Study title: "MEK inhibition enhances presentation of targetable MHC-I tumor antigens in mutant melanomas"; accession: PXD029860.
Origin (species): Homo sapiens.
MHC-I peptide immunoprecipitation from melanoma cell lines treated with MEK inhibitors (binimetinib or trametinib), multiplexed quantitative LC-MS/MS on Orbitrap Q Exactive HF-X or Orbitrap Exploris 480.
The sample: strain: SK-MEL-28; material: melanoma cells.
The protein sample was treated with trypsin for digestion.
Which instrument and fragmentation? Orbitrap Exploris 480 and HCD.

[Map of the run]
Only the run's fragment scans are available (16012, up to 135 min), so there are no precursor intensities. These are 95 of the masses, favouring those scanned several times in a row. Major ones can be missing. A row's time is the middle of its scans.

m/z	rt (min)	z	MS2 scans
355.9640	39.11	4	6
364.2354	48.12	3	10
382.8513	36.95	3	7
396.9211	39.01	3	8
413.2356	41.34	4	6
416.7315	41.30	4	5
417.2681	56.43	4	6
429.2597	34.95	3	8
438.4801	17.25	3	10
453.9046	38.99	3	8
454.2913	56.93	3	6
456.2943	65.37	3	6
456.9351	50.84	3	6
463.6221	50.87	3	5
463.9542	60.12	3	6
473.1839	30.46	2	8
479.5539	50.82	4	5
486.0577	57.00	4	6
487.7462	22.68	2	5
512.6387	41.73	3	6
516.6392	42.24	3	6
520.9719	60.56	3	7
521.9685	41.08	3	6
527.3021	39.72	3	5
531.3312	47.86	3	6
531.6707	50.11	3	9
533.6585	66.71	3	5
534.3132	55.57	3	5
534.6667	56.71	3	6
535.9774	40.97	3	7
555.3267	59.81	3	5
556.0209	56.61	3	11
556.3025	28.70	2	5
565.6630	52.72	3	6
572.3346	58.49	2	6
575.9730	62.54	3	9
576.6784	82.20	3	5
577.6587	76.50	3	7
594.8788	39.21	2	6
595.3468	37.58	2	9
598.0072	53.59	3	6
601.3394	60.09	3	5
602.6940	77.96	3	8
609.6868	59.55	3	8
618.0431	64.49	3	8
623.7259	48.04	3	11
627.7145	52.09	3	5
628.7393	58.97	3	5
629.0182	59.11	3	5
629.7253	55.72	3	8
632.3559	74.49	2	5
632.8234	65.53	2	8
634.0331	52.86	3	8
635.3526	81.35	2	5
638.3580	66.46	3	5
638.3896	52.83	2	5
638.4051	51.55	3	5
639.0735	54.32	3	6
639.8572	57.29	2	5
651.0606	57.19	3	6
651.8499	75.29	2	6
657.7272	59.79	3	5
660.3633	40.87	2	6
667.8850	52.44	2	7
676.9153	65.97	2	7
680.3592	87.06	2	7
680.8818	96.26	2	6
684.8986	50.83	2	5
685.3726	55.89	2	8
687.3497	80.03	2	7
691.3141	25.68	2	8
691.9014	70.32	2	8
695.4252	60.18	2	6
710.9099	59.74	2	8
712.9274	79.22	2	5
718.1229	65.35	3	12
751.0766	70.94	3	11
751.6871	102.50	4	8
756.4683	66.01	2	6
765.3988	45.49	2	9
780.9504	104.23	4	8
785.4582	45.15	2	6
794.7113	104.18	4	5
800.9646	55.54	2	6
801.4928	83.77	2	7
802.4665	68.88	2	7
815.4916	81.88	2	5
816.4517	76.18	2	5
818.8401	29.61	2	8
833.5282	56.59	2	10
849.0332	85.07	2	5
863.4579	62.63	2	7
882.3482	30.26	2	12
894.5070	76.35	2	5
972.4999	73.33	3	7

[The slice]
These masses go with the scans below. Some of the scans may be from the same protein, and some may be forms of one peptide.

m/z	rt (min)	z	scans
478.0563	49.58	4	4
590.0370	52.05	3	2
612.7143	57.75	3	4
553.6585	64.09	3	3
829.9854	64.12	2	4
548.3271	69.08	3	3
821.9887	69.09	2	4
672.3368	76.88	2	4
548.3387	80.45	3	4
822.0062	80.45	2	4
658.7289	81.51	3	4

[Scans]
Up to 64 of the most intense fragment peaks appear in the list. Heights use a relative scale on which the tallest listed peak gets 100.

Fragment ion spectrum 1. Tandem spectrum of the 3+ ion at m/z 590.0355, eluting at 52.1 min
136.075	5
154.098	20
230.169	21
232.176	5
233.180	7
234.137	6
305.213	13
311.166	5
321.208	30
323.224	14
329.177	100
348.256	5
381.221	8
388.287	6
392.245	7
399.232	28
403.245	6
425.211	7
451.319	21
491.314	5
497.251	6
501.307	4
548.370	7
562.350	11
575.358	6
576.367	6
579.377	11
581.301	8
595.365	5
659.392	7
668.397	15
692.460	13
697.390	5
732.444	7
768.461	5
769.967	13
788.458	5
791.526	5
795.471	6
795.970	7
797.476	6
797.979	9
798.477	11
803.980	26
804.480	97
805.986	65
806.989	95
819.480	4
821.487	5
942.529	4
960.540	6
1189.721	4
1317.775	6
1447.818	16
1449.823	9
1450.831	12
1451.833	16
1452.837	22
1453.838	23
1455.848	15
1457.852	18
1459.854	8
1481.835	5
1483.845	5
Top candidate: (tmtpro)-SVASRATVLQK(tmtpro) (90%)
From: Dolichyl-diphosphooligosaccharide--protein glycosyltransferase subunit 2 (RPN2, P04844)
Interpreted peaks: 305.213 -> intact tag, 392.245 -> b1, 403.245 -> b5^2, 451.319 -> y1, 491.314 -> b2, 562.350 -> b3, 579.377 -> y2, 595.365 -> b9^2, 659.392 -> b10^2, 692.460 -> y3, 788.458 -> b5-NH3, 791.526 -> y4, 960.540 -> b7-NH3, 1189.721 -> b9, 1317.775 -> b10

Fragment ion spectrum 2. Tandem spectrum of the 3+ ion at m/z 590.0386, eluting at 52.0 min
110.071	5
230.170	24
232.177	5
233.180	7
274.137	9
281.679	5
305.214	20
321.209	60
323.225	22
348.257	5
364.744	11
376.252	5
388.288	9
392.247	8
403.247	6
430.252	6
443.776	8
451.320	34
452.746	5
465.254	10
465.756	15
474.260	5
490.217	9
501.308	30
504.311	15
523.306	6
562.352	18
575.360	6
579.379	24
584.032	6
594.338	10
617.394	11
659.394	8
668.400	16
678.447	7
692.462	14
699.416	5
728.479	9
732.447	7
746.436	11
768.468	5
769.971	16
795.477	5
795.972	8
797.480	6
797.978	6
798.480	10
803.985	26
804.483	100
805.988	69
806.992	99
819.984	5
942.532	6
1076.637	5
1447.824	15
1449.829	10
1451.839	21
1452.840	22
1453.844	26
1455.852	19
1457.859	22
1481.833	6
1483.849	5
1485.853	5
Same precursor as scan 1 and at about the same time. Shared peaks include scan 1's b1, b3, b5^2, b10^2, y1, y2 and y3.
Top candidate: (tmtpro)-SVASRATVLQK(tmtpro) (90%)
From: Dolichyl-diphosphooligosaccharide--protein glycosyltransferase subunit 2 (RPN2, P04844)
Interpreted peaks: 281.679 -> y2-NH3^2, 305.214 -> intact tag, 392.247 -> b1, 403.247 -> b5^2, 430.252 -> b6-NH3^2, 451.320 -> y1, 562.352 -> b3, 579.379 -> y2, 584.032 -> parent-H2O^3, 659.394 -> b10^2, 692.462 -> y3, 1076.637 -> b8

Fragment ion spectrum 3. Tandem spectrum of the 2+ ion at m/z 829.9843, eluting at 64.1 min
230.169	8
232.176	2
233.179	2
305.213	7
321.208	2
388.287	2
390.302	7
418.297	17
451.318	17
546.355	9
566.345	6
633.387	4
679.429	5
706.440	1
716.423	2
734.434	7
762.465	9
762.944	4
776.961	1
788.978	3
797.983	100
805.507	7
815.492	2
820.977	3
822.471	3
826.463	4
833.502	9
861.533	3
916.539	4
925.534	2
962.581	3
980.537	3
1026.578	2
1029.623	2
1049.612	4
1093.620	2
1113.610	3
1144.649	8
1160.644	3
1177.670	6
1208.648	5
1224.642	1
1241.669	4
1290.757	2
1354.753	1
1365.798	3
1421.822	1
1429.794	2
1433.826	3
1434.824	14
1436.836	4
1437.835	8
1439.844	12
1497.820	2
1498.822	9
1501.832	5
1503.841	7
Top candidate: (tmtpro)-IQSTVM(ox)LDK(tmtpro) (99%)
From: Signal transducer and activator of transcription 1-alpha/beta (STAT1, P42224)
Interpreted peaks: 305.213 -> intact tag, 390.302 -> a1, 418.297 -> b1, 451.318 -> y1, 546.355 -> b2, 566.345 -> y2, 633.387 -> b3, 679.429 -> y3, 706.440 -> a4, 716.423 -> b4-H2O, 734.434 -> b4, 762.465 -> y4-CH4SO, 797.983 -> parent-CH4SO^2, 805.507 -> a5, 815.492 -> b5-H2O, 820.977 -> parent-H2O^2, 826.463 -> y4, 833.502 -> b5, 861.533 -> y5-CH4SO, 916.539 -> b6-CH4SO, 925.534 -> y5, 962.581 -> y6-CH4SO, 980.537 -> b6, 1026.578 -> y6, 1029.623 -> b7-CH4SO, 1049.612 -> y7-CH4SO, 1093.620 -> b7, 1113.610 -> y7, 1144.649 -> b8-CH4SO, 1177.670 -> y8-CH4SO, 1208.648 -> b8, 1224.642 -> y8-NH3, 1241.669 -> y8

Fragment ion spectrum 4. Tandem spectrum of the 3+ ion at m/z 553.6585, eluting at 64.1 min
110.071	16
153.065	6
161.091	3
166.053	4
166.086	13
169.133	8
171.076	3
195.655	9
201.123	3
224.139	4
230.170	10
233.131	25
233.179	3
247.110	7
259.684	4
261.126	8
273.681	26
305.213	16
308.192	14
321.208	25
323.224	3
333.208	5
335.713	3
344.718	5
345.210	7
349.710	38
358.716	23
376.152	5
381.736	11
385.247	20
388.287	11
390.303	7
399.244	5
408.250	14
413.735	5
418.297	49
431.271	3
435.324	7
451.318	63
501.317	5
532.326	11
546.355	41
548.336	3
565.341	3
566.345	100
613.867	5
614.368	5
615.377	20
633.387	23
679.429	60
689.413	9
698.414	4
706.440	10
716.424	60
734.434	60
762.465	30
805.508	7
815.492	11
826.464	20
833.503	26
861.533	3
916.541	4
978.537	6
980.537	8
The same neutral mass as scan 3, in a different charge state and at about the same time. Shared peaks include that scan's b3, b4, b5, b6, y1, y2, y3 and y4.
Top candidate: (tmtpro)-IQSTVM(ox)LDK(tmtpro) (99%)
From: Signal transducer and activator of transcription 1-alpha/beta (STAT1, P42224)
Interpreted peaks: 201.123 -> TV internal, 233.131 -> M(ox)L-CO internal, 247.110 -> VM(ox) internal, 261.126 -> M(ox)L internal, 305.213 -> intact tag, 376.152 -> M(ox)LD internal, 381.736 -> y4-CH4SO^2, 390.303 -> a1, 413.735 -> y4^2, 418.297 -> b1, 451.318 -> y1, 532.326 -> parent-CH4SO^3, 546.355 -> b2, 548.336 -> y2-H2O, 566.345 -> y2, 615.377 -> b3-H2O, 633.387 -> b3, 679.429 -> y3, 706.440 -> a4, 716.424 -> b4-H2O, 734.434 -> b4, 762.465 -> y4-CH4SO, 805.508 -> a5, 815.492 -> b5-H2O, 826.464 -> y4, 833.503 -> b5, 861.533 -> y5-CH4SO, 916.541 -> b6-CH4SO, 980.537 -> b6

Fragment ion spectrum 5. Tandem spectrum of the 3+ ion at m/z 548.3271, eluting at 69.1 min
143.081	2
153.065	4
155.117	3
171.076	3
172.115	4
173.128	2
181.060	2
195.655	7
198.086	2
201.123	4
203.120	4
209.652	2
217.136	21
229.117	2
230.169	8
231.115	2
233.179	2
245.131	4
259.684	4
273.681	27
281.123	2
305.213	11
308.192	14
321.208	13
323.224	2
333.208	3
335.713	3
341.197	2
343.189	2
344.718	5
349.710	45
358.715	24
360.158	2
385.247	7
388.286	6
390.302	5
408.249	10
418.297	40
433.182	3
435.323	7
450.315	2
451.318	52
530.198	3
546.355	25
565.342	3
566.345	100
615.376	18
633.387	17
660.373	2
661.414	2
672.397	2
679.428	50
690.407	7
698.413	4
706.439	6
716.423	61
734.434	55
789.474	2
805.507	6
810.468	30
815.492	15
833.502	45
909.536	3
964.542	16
Relative to scan 4, the neutral mass is about 15.99 Da lighter. Shared peaks include that scan's b1, b2, b3, b4, b5, y1, y2 and y3. Shifted by that mass: scan 4's b6 to 964.542, y4 to 810.468.
Top candidate: (tmtpro)-IQSTVMLDK(tmtpro) (99%)
From: Signal transducer and activator of transcription 1-alpha/beta (STAT1, P42224)
Interpreted peaks: 173.128 -> TV-CO internal, 201.123 -> TV internal, 203.120 -> VM-CO internal, 217.136 -> ML-CO internal, 229.117 -> LD internal, 231.115 -> VM internal, 245.131 -> ML internal, 305.213 -> intact tag, 360.158 -> MLD internal, 390.302 -> a1, 418.297 -> b1, 451.318 -> y1, 546.355 -> b2, 566.345 -> y2, 615.376 -> b3-H2O, 633.387 -> b3, 661.414 -> y3-H2O, 679.428 -> y3, 706.439 -> a4, 716.423 -> b4-H2O, 734.434 -> b4, 805.507 -> a5, 810.468 -> y4, 815.492 -> b5-H2O, 833.502 -> b5, 909.536 -> y5, 964.542 -> b6

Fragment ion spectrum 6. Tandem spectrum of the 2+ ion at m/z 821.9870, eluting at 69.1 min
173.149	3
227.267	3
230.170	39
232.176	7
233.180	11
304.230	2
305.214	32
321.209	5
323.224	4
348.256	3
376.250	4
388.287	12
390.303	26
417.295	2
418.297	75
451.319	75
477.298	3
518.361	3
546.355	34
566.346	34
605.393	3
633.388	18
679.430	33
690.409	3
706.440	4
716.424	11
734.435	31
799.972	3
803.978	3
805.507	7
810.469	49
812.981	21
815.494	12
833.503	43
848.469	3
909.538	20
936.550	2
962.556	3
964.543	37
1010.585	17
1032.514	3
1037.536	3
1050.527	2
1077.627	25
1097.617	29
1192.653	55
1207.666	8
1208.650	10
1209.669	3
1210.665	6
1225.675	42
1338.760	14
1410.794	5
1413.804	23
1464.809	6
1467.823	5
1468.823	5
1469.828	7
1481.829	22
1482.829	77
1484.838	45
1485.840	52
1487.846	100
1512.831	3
The same neutral mass as scan 5, at another charge and at about the same time. Shared peaks include scan 5's b4, b5, b6, y1, y2, y3, y4 and y5.
Top candidate: (tmtpro)-IQSTVMLDK(tmtpro) (99%)
From: Signal transducer and activator of transcription 1-alpha/beta (STAT1, P42224)
Interpreted peaks: 305.214 -> intact tag, 390.303 -> a1, 418.297 -> b1, 451.319 -> y1, 518.361 -> a2, 546.355 -> b2, 566.346 -> y2, 605.393 -> a3, 633.388 -> b3, 679.430 -> y3, 706.440 -> a4, 716.424 -> b4-H2O, 734.435 -> b4, 805.507 -> a5, 810.469 -> y4, 812.981 -> parent-H2O^2, 815.494 -> b5-H2O, 833.503 -> b5, 909.538 -> y5, 936.550 -> a6, 964.543 -> b6, 1010.585 -> y6, 1077.627 -> b7, 1097.617 -> y7, 1192.653 -> b8, 1207.666 -> y8-H2O, 1208.650 -> y8-NH3, 1225.675 -> y8

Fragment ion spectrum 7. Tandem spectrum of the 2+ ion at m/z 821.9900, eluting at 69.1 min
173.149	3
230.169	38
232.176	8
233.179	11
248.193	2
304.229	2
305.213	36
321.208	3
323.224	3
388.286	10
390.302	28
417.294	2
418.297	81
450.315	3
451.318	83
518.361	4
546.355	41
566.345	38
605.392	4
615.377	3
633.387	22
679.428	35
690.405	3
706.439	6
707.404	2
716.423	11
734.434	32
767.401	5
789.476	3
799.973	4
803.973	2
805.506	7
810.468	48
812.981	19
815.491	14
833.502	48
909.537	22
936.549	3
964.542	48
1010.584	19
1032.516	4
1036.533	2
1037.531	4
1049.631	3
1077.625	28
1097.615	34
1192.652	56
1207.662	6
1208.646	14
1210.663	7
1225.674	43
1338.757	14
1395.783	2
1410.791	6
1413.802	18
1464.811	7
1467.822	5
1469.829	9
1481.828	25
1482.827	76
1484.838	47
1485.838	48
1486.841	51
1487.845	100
Same neutral mass as scan 5, at another charge and at about the same time. The peaks in common include scan 5's b4, b5, b6, y1, y2, y3, y4 and y5.
Top candidate: (tmtpro)-IQSTVMLDK(tmtpro) (99%)
From: Signal transducer and activator of transcription 1-alpha/beta (STAT1, P42224)
Interpreted peaks: 305.213 -> intact tag, 390.302 -> a1, 418.297 -> b1, 451.318 -> y1, 518.361 -> a2, 546.355 -> b2, 566.345 -> y2, 605.392 -> a3, 615.377 -> b3-H2O, 633.387 -> b3, 679.428 -> y3, 706.439 -> a4, 716.423 -> b4-H2O, 734.434 -> b4, 805.506 -> a5, 810.468 -> y4, 812.981 -> parent-H2O^2, 815.491 -> b5-H2O, 833.502 -> b5, 909.537 -> y5, 936.549 -> a6, 964.542 -> b6, 1010.584 -> y6, 1049.631 -> a7, 1077.625 -> b7, 1097.615 -> y7, 1192.652 -> b8, 1207.662 -> y8-H2O, 1208.646 -> y8-NH3, 1225.674 -> y8

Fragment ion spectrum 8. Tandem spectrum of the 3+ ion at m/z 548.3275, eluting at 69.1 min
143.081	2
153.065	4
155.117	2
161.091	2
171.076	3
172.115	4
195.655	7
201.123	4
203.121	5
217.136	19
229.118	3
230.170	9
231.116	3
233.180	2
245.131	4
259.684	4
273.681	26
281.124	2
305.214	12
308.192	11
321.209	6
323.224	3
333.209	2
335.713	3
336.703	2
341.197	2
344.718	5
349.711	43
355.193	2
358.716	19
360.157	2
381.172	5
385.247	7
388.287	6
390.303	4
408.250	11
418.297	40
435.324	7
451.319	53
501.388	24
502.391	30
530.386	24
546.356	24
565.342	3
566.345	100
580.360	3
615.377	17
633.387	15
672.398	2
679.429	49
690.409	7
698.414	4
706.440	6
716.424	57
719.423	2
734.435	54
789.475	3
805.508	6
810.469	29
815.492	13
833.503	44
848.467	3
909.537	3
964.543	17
Same precursor as scan 5 and at about the same time. Shared peaks include that scan's b4, b5, b6, y1, y2, y3, y4 and y5.
Top candidate: (tmtpro)-IQSTVMLDK(tmtpro) (99%)
From: Signal transducer and activator of transcription 1-alpha/beta (STAT1, P42224)
Interpreted peaks: 201.123 -> TV internal, 203.121 -> VM-CO internal, 217.136 -> ML-CO internal, 229.118 -> LD internal, 231.116 -> VM internal, 245.131 -> ML internal, 305.214 -> intact tag, 360.157 -> MLD internal, 390.303 -> a1, 418.297 -> b1, 451.319 -> y1, 546.356 -> b2, 566.345 -> y2, 615.377 -> b3-H2O, 633.387 -> b3, 679.429 -> y3, 706.440 -> a4, 716.424 -> b4-H2O, 734.435 -> b4, 805.508 -> a5, 810.469 -> y4, 815.492 -> b5-H2O, 833.503 -> b5, 909.537 -> y5, 964.543 -> b6

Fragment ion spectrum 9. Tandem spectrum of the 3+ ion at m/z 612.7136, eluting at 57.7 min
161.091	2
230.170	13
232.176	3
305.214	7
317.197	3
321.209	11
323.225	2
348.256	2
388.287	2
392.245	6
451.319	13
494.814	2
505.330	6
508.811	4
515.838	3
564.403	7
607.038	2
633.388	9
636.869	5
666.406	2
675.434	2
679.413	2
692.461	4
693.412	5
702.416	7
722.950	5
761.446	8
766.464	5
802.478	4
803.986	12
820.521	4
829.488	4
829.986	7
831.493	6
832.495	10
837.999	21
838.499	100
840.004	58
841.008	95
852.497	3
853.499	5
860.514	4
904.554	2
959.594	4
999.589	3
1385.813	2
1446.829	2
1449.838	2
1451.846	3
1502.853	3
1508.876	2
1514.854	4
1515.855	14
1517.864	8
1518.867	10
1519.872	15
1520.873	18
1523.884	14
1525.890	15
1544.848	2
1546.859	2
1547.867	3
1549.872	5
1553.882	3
Top candidate: (tmtpro)-SLQQVRQQLK(tmtpro) (99%)
From: Signal transducer and activator of transcription 1-alpha/beta (STAT1, P42224)
Interpreted peaks: 305.214 -> intact tag, 392.245 -> b1, 451.319 -> y1, 505.330 -> b2, 508.811 -> b6^2, 564.403 -> y2, 607.038 -> parent-NH3^3, 633.388 -> b3, 636.869 -> b8^2, 666.406 -> y8^2, 675.434 -> y3-NH3, 692.461 -> y3, 693.412 -> b9^2, 722.950 -> y9^2, 761.446 -> b4, 820.521 -> y4, 860.514 -> b5, 959.594 -> y5-NH3, 999.589 -> b6-NH3, 1385.813 -> b9

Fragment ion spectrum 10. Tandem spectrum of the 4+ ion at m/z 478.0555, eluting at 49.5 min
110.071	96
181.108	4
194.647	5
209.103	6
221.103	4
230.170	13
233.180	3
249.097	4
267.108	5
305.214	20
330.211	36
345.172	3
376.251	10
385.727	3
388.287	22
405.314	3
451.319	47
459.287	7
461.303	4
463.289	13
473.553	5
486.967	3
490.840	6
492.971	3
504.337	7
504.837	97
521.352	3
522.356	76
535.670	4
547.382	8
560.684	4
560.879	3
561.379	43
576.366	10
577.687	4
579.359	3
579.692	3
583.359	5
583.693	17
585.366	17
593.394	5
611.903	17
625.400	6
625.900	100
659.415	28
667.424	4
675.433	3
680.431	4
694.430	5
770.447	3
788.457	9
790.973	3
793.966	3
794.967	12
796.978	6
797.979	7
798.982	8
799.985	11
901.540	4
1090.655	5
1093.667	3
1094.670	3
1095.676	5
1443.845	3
Top candidate: (tmtpro)-ATVK(tmtpro)LEHAK(tmtpro) (99%)
From: Dolichyl-diphosphooligosaccharide--protein glycosyltransferase subunit 2 (RPN2, P04844)
Interpreted peaks: 110.071 -> immonium H, 181.108 -> HA-CO internal, 209.103 -> HA internal, 249.097 -> EH-H2O internal, 267.108 -> EH internal, 305.214 -> intact tag, 330.211 -> y3^2, 376.251 -> b1, 385.727 -> y4-H2O^2, 451.319 -> y1, 459.287 -> b2-H2O, 463.289 -> b7^3, 473.553 -> parent-H2O^4, 486.967 -> b8^3, 504.837 -> b4^2, 522.356 -> y2, 561.379 -> b5^2, 576.366 -> b3, 625.900 -> b6^2, 659.415 -> y3, 667.424 -> y6^2, 675.433 -> K(tmtpro)LE internal, 694.430 -> b7^2, 770.447 -> y4-H2O, 788.457 -> y4, 901.540 -> y5

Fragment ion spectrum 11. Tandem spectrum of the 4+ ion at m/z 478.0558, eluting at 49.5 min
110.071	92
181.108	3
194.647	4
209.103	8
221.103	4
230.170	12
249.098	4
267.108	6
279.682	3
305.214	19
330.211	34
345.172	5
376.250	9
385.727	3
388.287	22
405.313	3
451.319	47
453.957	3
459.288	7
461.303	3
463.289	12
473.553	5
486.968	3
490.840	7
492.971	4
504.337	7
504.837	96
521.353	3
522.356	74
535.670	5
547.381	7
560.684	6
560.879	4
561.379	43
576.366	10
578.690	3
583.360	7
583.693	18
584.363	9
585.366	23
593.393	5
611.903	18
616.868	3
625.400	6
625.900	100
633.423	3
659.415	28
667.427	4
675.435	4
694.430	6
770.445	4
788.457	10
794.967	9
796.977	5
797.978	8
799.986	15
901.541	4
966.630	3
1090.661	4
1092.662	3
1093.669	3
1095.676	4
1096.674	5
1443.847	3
Same precursor as scan 10 and at about the same time. Shared peaks include that scan's b8^3, y1, y2, y3, y3^2, y4, y5 and y6^2.
Top candidate: (tmtpro)-ATVK(tmtpro)LEHAK(tmtpro) (99%)
From: Dolichyl-diphosphooligosaccharide--protein glycosyltransferase subunit 2 (RPN2, P04844)
Interpreted peaks: 110.071 -> immonium H, 181.108 -> HA-CO internal, 209.103 -> HA internal, 249.098 -> EH-H2O internal, 267.108 -> EH internal, 305.214 -> intact tag, 330.211 -> y3^2, 376.250 -> b1, 385.727 -> y4-H2O^2, 451.319 -> y1, 459.288 -> b2-H2O, 463.289 -> b7^3, 473.553 -> parent-H2O^4, 486.968 -> b8^3, 504.837 -> b4^2, 522.356 -> y2, 561.379 -> b5^2, 576.366 -> b3, 625.900 -> b6^2, 633.423 -> TVK(tmtpro) internal, 659.415 -> y3, 667.427 -> y6^2, 675.435 -> K(tmtpro)LE internal, 694.430 -> b7^2, 770.445 -> y4-H2O, 788.457 -> y4, 901.541 -> y5

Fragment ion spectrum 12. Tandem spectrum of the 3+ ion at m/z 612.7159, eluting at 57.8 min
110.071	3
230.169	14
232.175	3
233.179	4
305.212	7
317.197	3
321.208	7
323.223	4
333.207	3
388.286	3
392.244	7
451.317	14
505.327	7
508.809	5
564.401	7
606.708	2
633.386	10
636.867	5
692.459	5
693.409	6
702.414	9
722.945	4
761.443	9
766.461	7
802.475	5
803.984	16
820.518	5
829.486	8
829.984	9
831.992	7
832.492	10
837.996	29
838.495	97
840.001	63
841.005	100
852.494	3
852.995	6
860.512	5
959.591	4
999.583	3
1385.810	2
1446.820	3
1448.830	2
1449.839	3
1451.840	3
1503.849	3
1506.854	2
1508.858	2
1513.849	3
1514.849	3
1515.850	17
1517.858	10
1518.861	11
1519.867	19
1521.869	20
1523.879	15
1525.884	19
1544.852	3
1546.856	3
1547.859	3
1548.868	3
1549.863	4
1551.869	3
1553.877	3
The same precursor as scan 9 and at about the same time. Recurring here: scan 9's b8^2, b9, b9^2, y1, y2, y3, y4 and y9^2.
Top candidate: (tmtpro)-SLQQVRQQLK(tmtpro) (90%)
From: Signal transducer and activator of transcription 1-alpha/beta (STAT1, P42224)
Interpreted peaks: 305.212 -> intact tag, 392.244 -> b1, 451.317 -> y1, 505.327 -> b2, 508.809 -> b6^2, 564.401 -> y2, 606.708 -> parent-H2O^3, 633.386 -> b3, 636.867 -> b8^2, 692.459 -> y3, 693.409 -> b9^2, 722.945 -> y9^2, 761.443 -> b4, 820.518 -> y4, 860.512 -> b5, 959.591 -> y5-NH3, 999.583 -> b6-NH3, 1385.810 -> b9

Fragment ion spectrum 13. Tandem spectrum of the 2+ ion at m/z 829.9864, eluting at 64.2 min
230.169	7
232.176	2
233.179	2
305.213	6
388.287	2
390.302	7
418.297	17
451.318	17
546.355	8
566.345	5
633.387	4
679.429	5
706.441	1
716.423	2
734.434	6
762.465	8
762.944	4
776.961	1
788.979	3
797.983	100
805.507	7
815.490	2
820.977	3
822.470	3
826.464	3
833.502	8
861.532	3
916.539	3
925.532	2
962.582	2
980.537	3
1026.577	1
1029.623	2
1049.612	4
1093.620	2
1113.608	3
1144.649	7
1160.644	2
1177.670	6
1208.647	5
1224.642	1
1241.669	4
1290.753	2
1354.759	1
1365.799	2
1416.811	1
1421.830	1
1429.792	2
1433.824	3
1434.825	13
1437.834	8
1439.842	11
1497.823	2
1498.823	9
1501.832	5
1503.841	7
Same precursor as scan 3 and at about the same time. Shared peaks include scan 3's y1, y2, y3, y4, y5, y6, y7 and y8.
Top candidate: (tmtpro)-IQSTVM(ox)LDK(tmtpro) (99%)
From: Signal transducer and activator of transcription 1-alpha/beta (STAT1, P42224)
Interpreted peaks: 305.213 -> intact tag, 390.302 -> a1, 418.297 -> b1, 451.318 -> y1, 546.355 -> b2, 566.345 -> y2, 633.387 -> b3, 679.429 -> y3, 706.441 -> a4, 716.423 -> b4-H2O, 734.434 -> b4, 762.465 -> y4-CH4SO, 797.983 -> parent-CH4SO^2, 805.507 -> a5, 815.490 -> b5-H2O, 820.977 -> parent-H2O^2, 826.464 -> y4, 833.502 -> b5, 861.532 -> y5-CH4SO, 916.539 -> b6-CH4SO, 925.532 -> y5, 962.582 -> y6-CH4SO, 980.537 -> b6, 1026.577 -> y6, 1029.623 -> b7-CH4SO, 1049.612 -> y7-CH4SO, 1093.620 -> b7, 1113.608 -> y7, 1144.649 -> b8-CH4SO, 1177.670 -> y8-CH4SO, 1208.647 -> b8, 1224.642 -> y8-NH3, 1241.669 -> y8

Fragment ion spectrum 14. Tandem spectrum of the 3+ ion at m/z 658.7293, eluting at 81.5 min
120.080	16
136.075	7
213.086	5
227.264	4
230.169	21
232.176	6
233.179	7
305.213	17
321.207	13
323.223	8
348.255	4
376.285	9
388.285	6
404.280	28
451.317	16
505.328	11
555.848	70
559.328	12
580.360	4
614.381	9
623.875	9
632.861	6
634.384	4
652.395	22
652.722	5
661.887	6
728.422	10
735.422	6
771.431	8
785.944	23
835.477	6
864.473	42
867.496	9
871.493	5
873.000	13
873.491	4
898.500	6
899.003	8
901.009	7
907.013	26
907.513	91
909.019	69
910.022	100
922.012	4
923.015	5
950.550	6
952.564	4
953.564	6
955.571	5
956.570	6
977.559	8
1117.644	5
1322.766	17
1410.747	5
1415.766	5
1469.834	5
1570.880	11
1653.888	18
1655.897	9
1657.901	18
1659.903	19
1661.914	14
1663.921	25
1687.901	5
Top candidate: (tmtpro)-VTFPDIIRNYK(tmtpro) (99%)
From: Signal transducer and activator of transcription 1-alpha/beta (STAT1, P42224)
Interpreted peaks: 120.080 -> immonium F, 136.075 -> immonium Y, 305.213 -> intact tag, 376.285 -> a1, 404.280 -> b1, 451.317 -> y1, 505.328 -> b2, 555.848 -> y6^2, 614.381 -> y2, 623.875 -> b8^2, 634.384 -> b3-H2O, 652.395 -> b3, 652.722 -> parent-H2O^3, 661.887 -> y8^2, 728.422 -> y3, 735.422 -> y9^2, 785.944 -> y10^2, 864.473 -> b5, 867.496 -> y4-NH3, 977.559 -> b6, 1322.766 -> y8, 1469.834 -> y9, 1570.880 -> y10

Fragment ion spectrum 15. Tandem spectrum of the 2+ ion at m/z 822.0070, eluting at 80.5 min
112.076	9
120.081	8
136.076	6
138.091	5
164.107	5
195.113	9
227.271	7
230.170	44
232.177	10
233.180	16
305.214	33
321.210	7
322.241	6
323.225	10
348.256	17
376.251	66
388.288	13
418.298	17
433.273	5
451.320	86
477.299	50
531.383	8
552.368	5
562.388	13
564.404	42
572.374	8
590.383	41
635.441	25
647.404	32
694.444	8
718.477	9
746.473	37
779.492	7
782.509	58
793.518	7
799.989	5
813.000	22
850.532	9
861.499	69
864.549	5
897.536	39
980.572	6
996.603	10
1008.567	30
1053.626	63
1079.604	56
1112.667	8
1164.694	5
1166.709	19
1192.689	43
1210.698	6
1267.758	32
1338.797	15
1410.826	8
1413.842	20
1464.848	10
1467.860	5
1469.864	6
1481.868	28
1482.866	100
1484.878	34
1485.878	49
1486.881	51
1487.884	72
Top candidate: (tmtpro)-ATIGVDFALK(tmtpro) (99%)
From: Ras-related protein Rab-32 (RAB32, Q13637) (or a close relative)
Interpreted peaks: 120.081 -> immonium F, 305.214 -> intact tag, 348.256 -> a1, 376.251 -> b1, 451.320 -> y1, 477.299 -> b2, 562.388 -> a3, 564.404 -> y2, 572.374 -> b3-H2O, 590.383 -> b3, 635.441 -> y3, 647.404 -> b4, 718.477 -> a5, 746.473 -> b5, 782.509 -> y4, 813.000 -> parent-H2O^2, 861.499 -> b6, 897.536 -> y5, 980.572 -> a7, 996.603 -> y6, 1008.567 -> b7, 1053.626 -> y7, 1079.604 -> b8, 1164.694 -> a9, 1166.709 -> y8, 1192.689 -> b9, 1267.758 -> y9

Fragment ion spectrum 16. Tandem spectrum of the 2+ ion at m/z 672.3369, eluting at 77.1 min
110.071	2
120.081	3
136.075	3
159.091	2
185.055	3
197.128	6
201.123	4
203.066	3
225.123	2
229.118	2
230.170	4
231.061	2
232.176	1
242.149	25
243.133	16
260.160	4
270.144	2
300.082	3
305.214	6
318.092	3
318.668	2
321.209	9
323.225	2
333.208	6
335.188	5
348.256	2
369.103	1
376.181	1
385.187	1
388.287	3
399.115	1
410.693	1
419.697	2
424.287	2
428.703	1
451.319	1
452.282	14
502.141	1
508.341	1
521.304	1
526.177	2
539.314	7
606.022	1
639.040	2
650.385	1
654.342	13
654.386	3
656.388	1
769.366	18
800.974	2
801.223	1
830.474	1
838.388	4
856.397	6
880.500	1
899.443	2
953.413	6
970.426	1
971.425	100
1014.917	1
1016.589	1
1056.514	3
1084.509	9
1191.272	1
Top candidate: no confident match

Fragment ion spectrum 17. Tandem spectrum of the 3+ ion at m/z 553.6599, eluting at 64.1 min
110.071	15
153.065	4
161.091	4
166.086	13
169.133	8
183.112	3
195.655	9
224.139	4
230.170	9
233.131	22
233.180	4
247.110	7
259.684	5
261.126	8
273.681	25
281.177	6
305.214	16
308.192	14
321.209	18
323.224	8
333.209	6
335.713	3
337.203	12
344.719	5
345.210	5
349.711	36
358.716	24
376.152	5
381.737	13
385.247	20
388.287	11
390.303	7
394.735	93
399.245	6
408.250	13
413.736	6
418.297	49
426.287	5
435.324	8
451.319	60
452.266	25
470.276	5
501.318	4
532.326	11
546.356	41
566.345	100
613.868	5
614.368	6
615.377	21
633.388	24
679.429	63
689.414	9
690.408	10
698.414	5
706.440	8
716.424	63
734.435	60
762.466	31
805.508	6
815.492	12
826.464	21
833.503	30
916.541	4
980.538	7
The same neutral mass as scan 13, at another charge and at about the same time. Recurring here: that scan's b3, b4, b5, b6, y1, y2, y3 and y4.
Top candidate: (tmtpro)-IQSTVM(ox)LDK(tmtpro) (99%)
From: Signal transducer and activator of transcription 1-alpha/beta (STAT1, P42224)
Interpreted peaks: 233.131 -> M(ox)L-CO internal, 247.110 -> VM(ox) internal, 261.126 -> M(ox)L internal, 305.214 -> intact tag, 376.152 -> M(ox)LD internal, 381.737 -> y4-CH4SO^2, 390.303 -> a1, 413.736 -> y4^2, 418.297 -> b1, 451.319 -> y1, 532.326 -> parent-CH4SO^3, 546.356 -> b2, 566.345 -> y2, 615.377 -> b3-H2O, 633.388 -> b3, 679.429 -> y3, 706.440 -> a4, 716.424 -> b4-H2O, 734.435 -> b4, 762.466 -> y4-CH4SO, 805.508 -> a5, 815.492 -> b5-H2O, 826.464 -> y4, 833.503 -> b5, 916.541 -> b6-CH4SO, 980.538 -> b6

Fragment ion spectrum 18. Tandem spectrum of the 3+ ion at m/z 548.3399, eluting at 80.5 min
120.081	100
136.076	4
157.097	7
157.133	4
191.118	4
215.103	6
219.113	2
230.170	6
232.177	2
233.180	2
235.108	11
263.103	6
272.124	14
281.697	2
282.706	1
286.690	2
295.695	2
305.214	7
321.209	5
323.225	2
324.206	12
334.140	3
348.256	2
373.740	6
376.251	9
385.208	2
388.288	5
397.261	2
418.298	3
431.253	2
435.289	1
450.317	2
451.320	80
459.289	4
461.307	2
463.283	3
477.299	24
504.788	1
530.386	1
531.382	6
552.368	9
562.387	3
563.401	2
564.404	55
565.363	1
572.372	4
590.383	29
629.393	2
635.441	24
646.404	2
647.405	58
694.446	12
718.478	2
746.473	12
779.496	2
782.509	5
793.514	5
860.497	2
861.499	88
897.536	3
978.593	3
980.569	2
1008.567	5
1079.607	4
Same neutral mass as scan 15, in a different charge state and at about the same time. Recurring here: scan 15's b6, b7, b8, y1, y2, y3, y4 and y5.
Top candidate: (tmtpro)-ATIGVDFALK(tmtpro) (99%)
From: Ras-related protein Rab-32 (RAB32, Q13637) (or a close relative)
Interpreted peaks: 120.081 -> immonium F, 157.097 -> GV internal, 191.118 -> FA-CO internal, 215.103 -> VD internal, 219.113 -> FA internal, 235.108 -> DF-CO internal, 263.103 -> DF internal, 272.124 -> GVD internal, 282.706 -> y2^2, 305.214 -> intact tag, 334.140 -> DFA internal, 348.256 -> a1, 376.251 -> b1, 385.208 -> IGVD internal, 451.320 -> y1, 459.289 -> b2-H2O, 477.299 -> b2, 562.387 -> a3, 564.404 -> y2, 572.372 -> b3-H2O, 590.383 -> b3, 629.393 -> b4-H2O, 635.441 -> y3, 647.405 -> b4, 718.478 -> a5, 746.473 -> b5, 782.509 -> y4, 861.499 -> b6, 897.536 -> y5, 978.593 -> y6-H2O, 980.569 -> a7, 1008.567 -> b7, 1079.607 -> b8

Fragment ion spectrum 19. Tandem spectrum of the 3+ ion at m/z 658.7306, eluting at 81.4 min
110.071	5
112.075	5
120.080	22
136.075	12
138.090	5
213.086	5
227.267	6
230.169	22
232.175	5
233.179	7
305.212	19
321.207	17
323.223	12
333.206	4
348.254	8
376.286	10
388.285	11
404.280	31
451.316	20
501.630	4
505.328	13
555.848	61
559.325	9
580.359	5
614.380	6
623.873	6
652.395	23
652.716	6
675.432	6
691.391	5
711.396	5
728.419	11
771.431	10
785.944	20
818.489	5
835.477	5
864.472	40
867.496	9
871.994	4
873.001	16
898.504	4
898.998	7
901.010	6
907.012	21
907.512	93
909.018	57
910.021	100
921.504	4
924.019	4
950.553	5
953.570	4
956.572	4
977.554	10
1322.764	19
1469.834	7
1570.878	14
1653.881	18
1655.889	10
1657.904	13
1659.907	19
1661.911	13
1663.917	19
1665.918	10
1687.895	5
The same precursor as scan 14 and at about the same time. Shared peaks include scan 14's y1, y2, y3, y6^2, y8, y9, y10 and y10^2.
Top candidate: (tmtpro)-VTFPDIIRNYK(tmtpro) (99%)
From: Signal transducer and activator of transcription 1-alpha/beta (STAT1, P42224)
Interpreted peaks: 120.080 -> immonium F, 136.075 -> immonium Y, 305.212 -> intact tag, 376.286 -> a1, 404.280 -> b1, 451.316 -> y1, 505.328 -> b2, 555.848 -> y6^2, 614.380 -> y2, 623.873 -> b8^2, 652.395 -> b3, 652.716 -> parent-H2O^3, 711.396 -> y3-NH3, 728.419 -> y3, 785.944 -> y10^2, 864.472 -> b5, 867.496 -> y4-NH3, 977.554 -> b6, 1322.764 -> y8, 1469.834 -> y9, 1570.878 -> y10

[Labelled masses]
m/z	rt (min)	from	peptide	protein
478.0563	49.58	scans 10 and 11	(tmtpro)-ATVK(tmtpro)LEHAK(tmtpro)	RPN2
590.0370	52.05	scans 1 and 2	(tmtpro)-SVASRATVLQK(tmtpro)	RPN2
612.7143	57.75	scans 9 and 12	(tmtpro)-SLQQVRQQLK(tmtpro)	STAT1
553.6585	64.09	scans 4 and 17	(tmtpro)-IQSTVM(ox)LDK(tmtpro)	STAT1
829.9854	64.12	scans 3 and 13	(tmtpro)-IQSTVM(ox)LDK(tmtpro)	STAT1
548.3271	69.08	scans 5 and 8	(tmtpro)-IQSTVMLDK(tmtpro)	STAT1
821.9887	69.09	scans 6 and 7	(tmtpro)-IQSTVMLDK(tmtpro)	STAT1
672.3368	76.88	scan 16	no label	-
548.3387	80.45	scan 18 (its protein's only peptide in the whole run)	(tmtpro)-ATIGVDFALK(tmtpro)	RAB32 (or a close relative) (rests on one peptide)
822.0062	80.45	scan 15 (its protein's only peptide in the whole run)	(tmtpro)-ATIGVDFALK(tmtpro)	RAB32 (or a close relative) (rests on one peptide)
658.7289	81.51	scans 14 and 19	(tmtpro)-VTFPDIIRNYK(tmtpro)	STAT1

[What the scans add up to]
- Scans 1, 2, 10 and 11: 2 peptides of Dolichyl-diphosphooligosaccharide--protein glycosyltransferase subunit 2 (RPN2, P04844). These scans cover residues 303-322 of its 631 residues.
- Scans 3, 4, 5, 6, 7, 8, 9, 12, 13, 14, 17 and 19: 3 peptides of Signal transducer and activator of transcription 1-alpha/beta (STAT1, P42224). These scans cover residues 130-138, 269-278 and 642-652 of its 750 residues.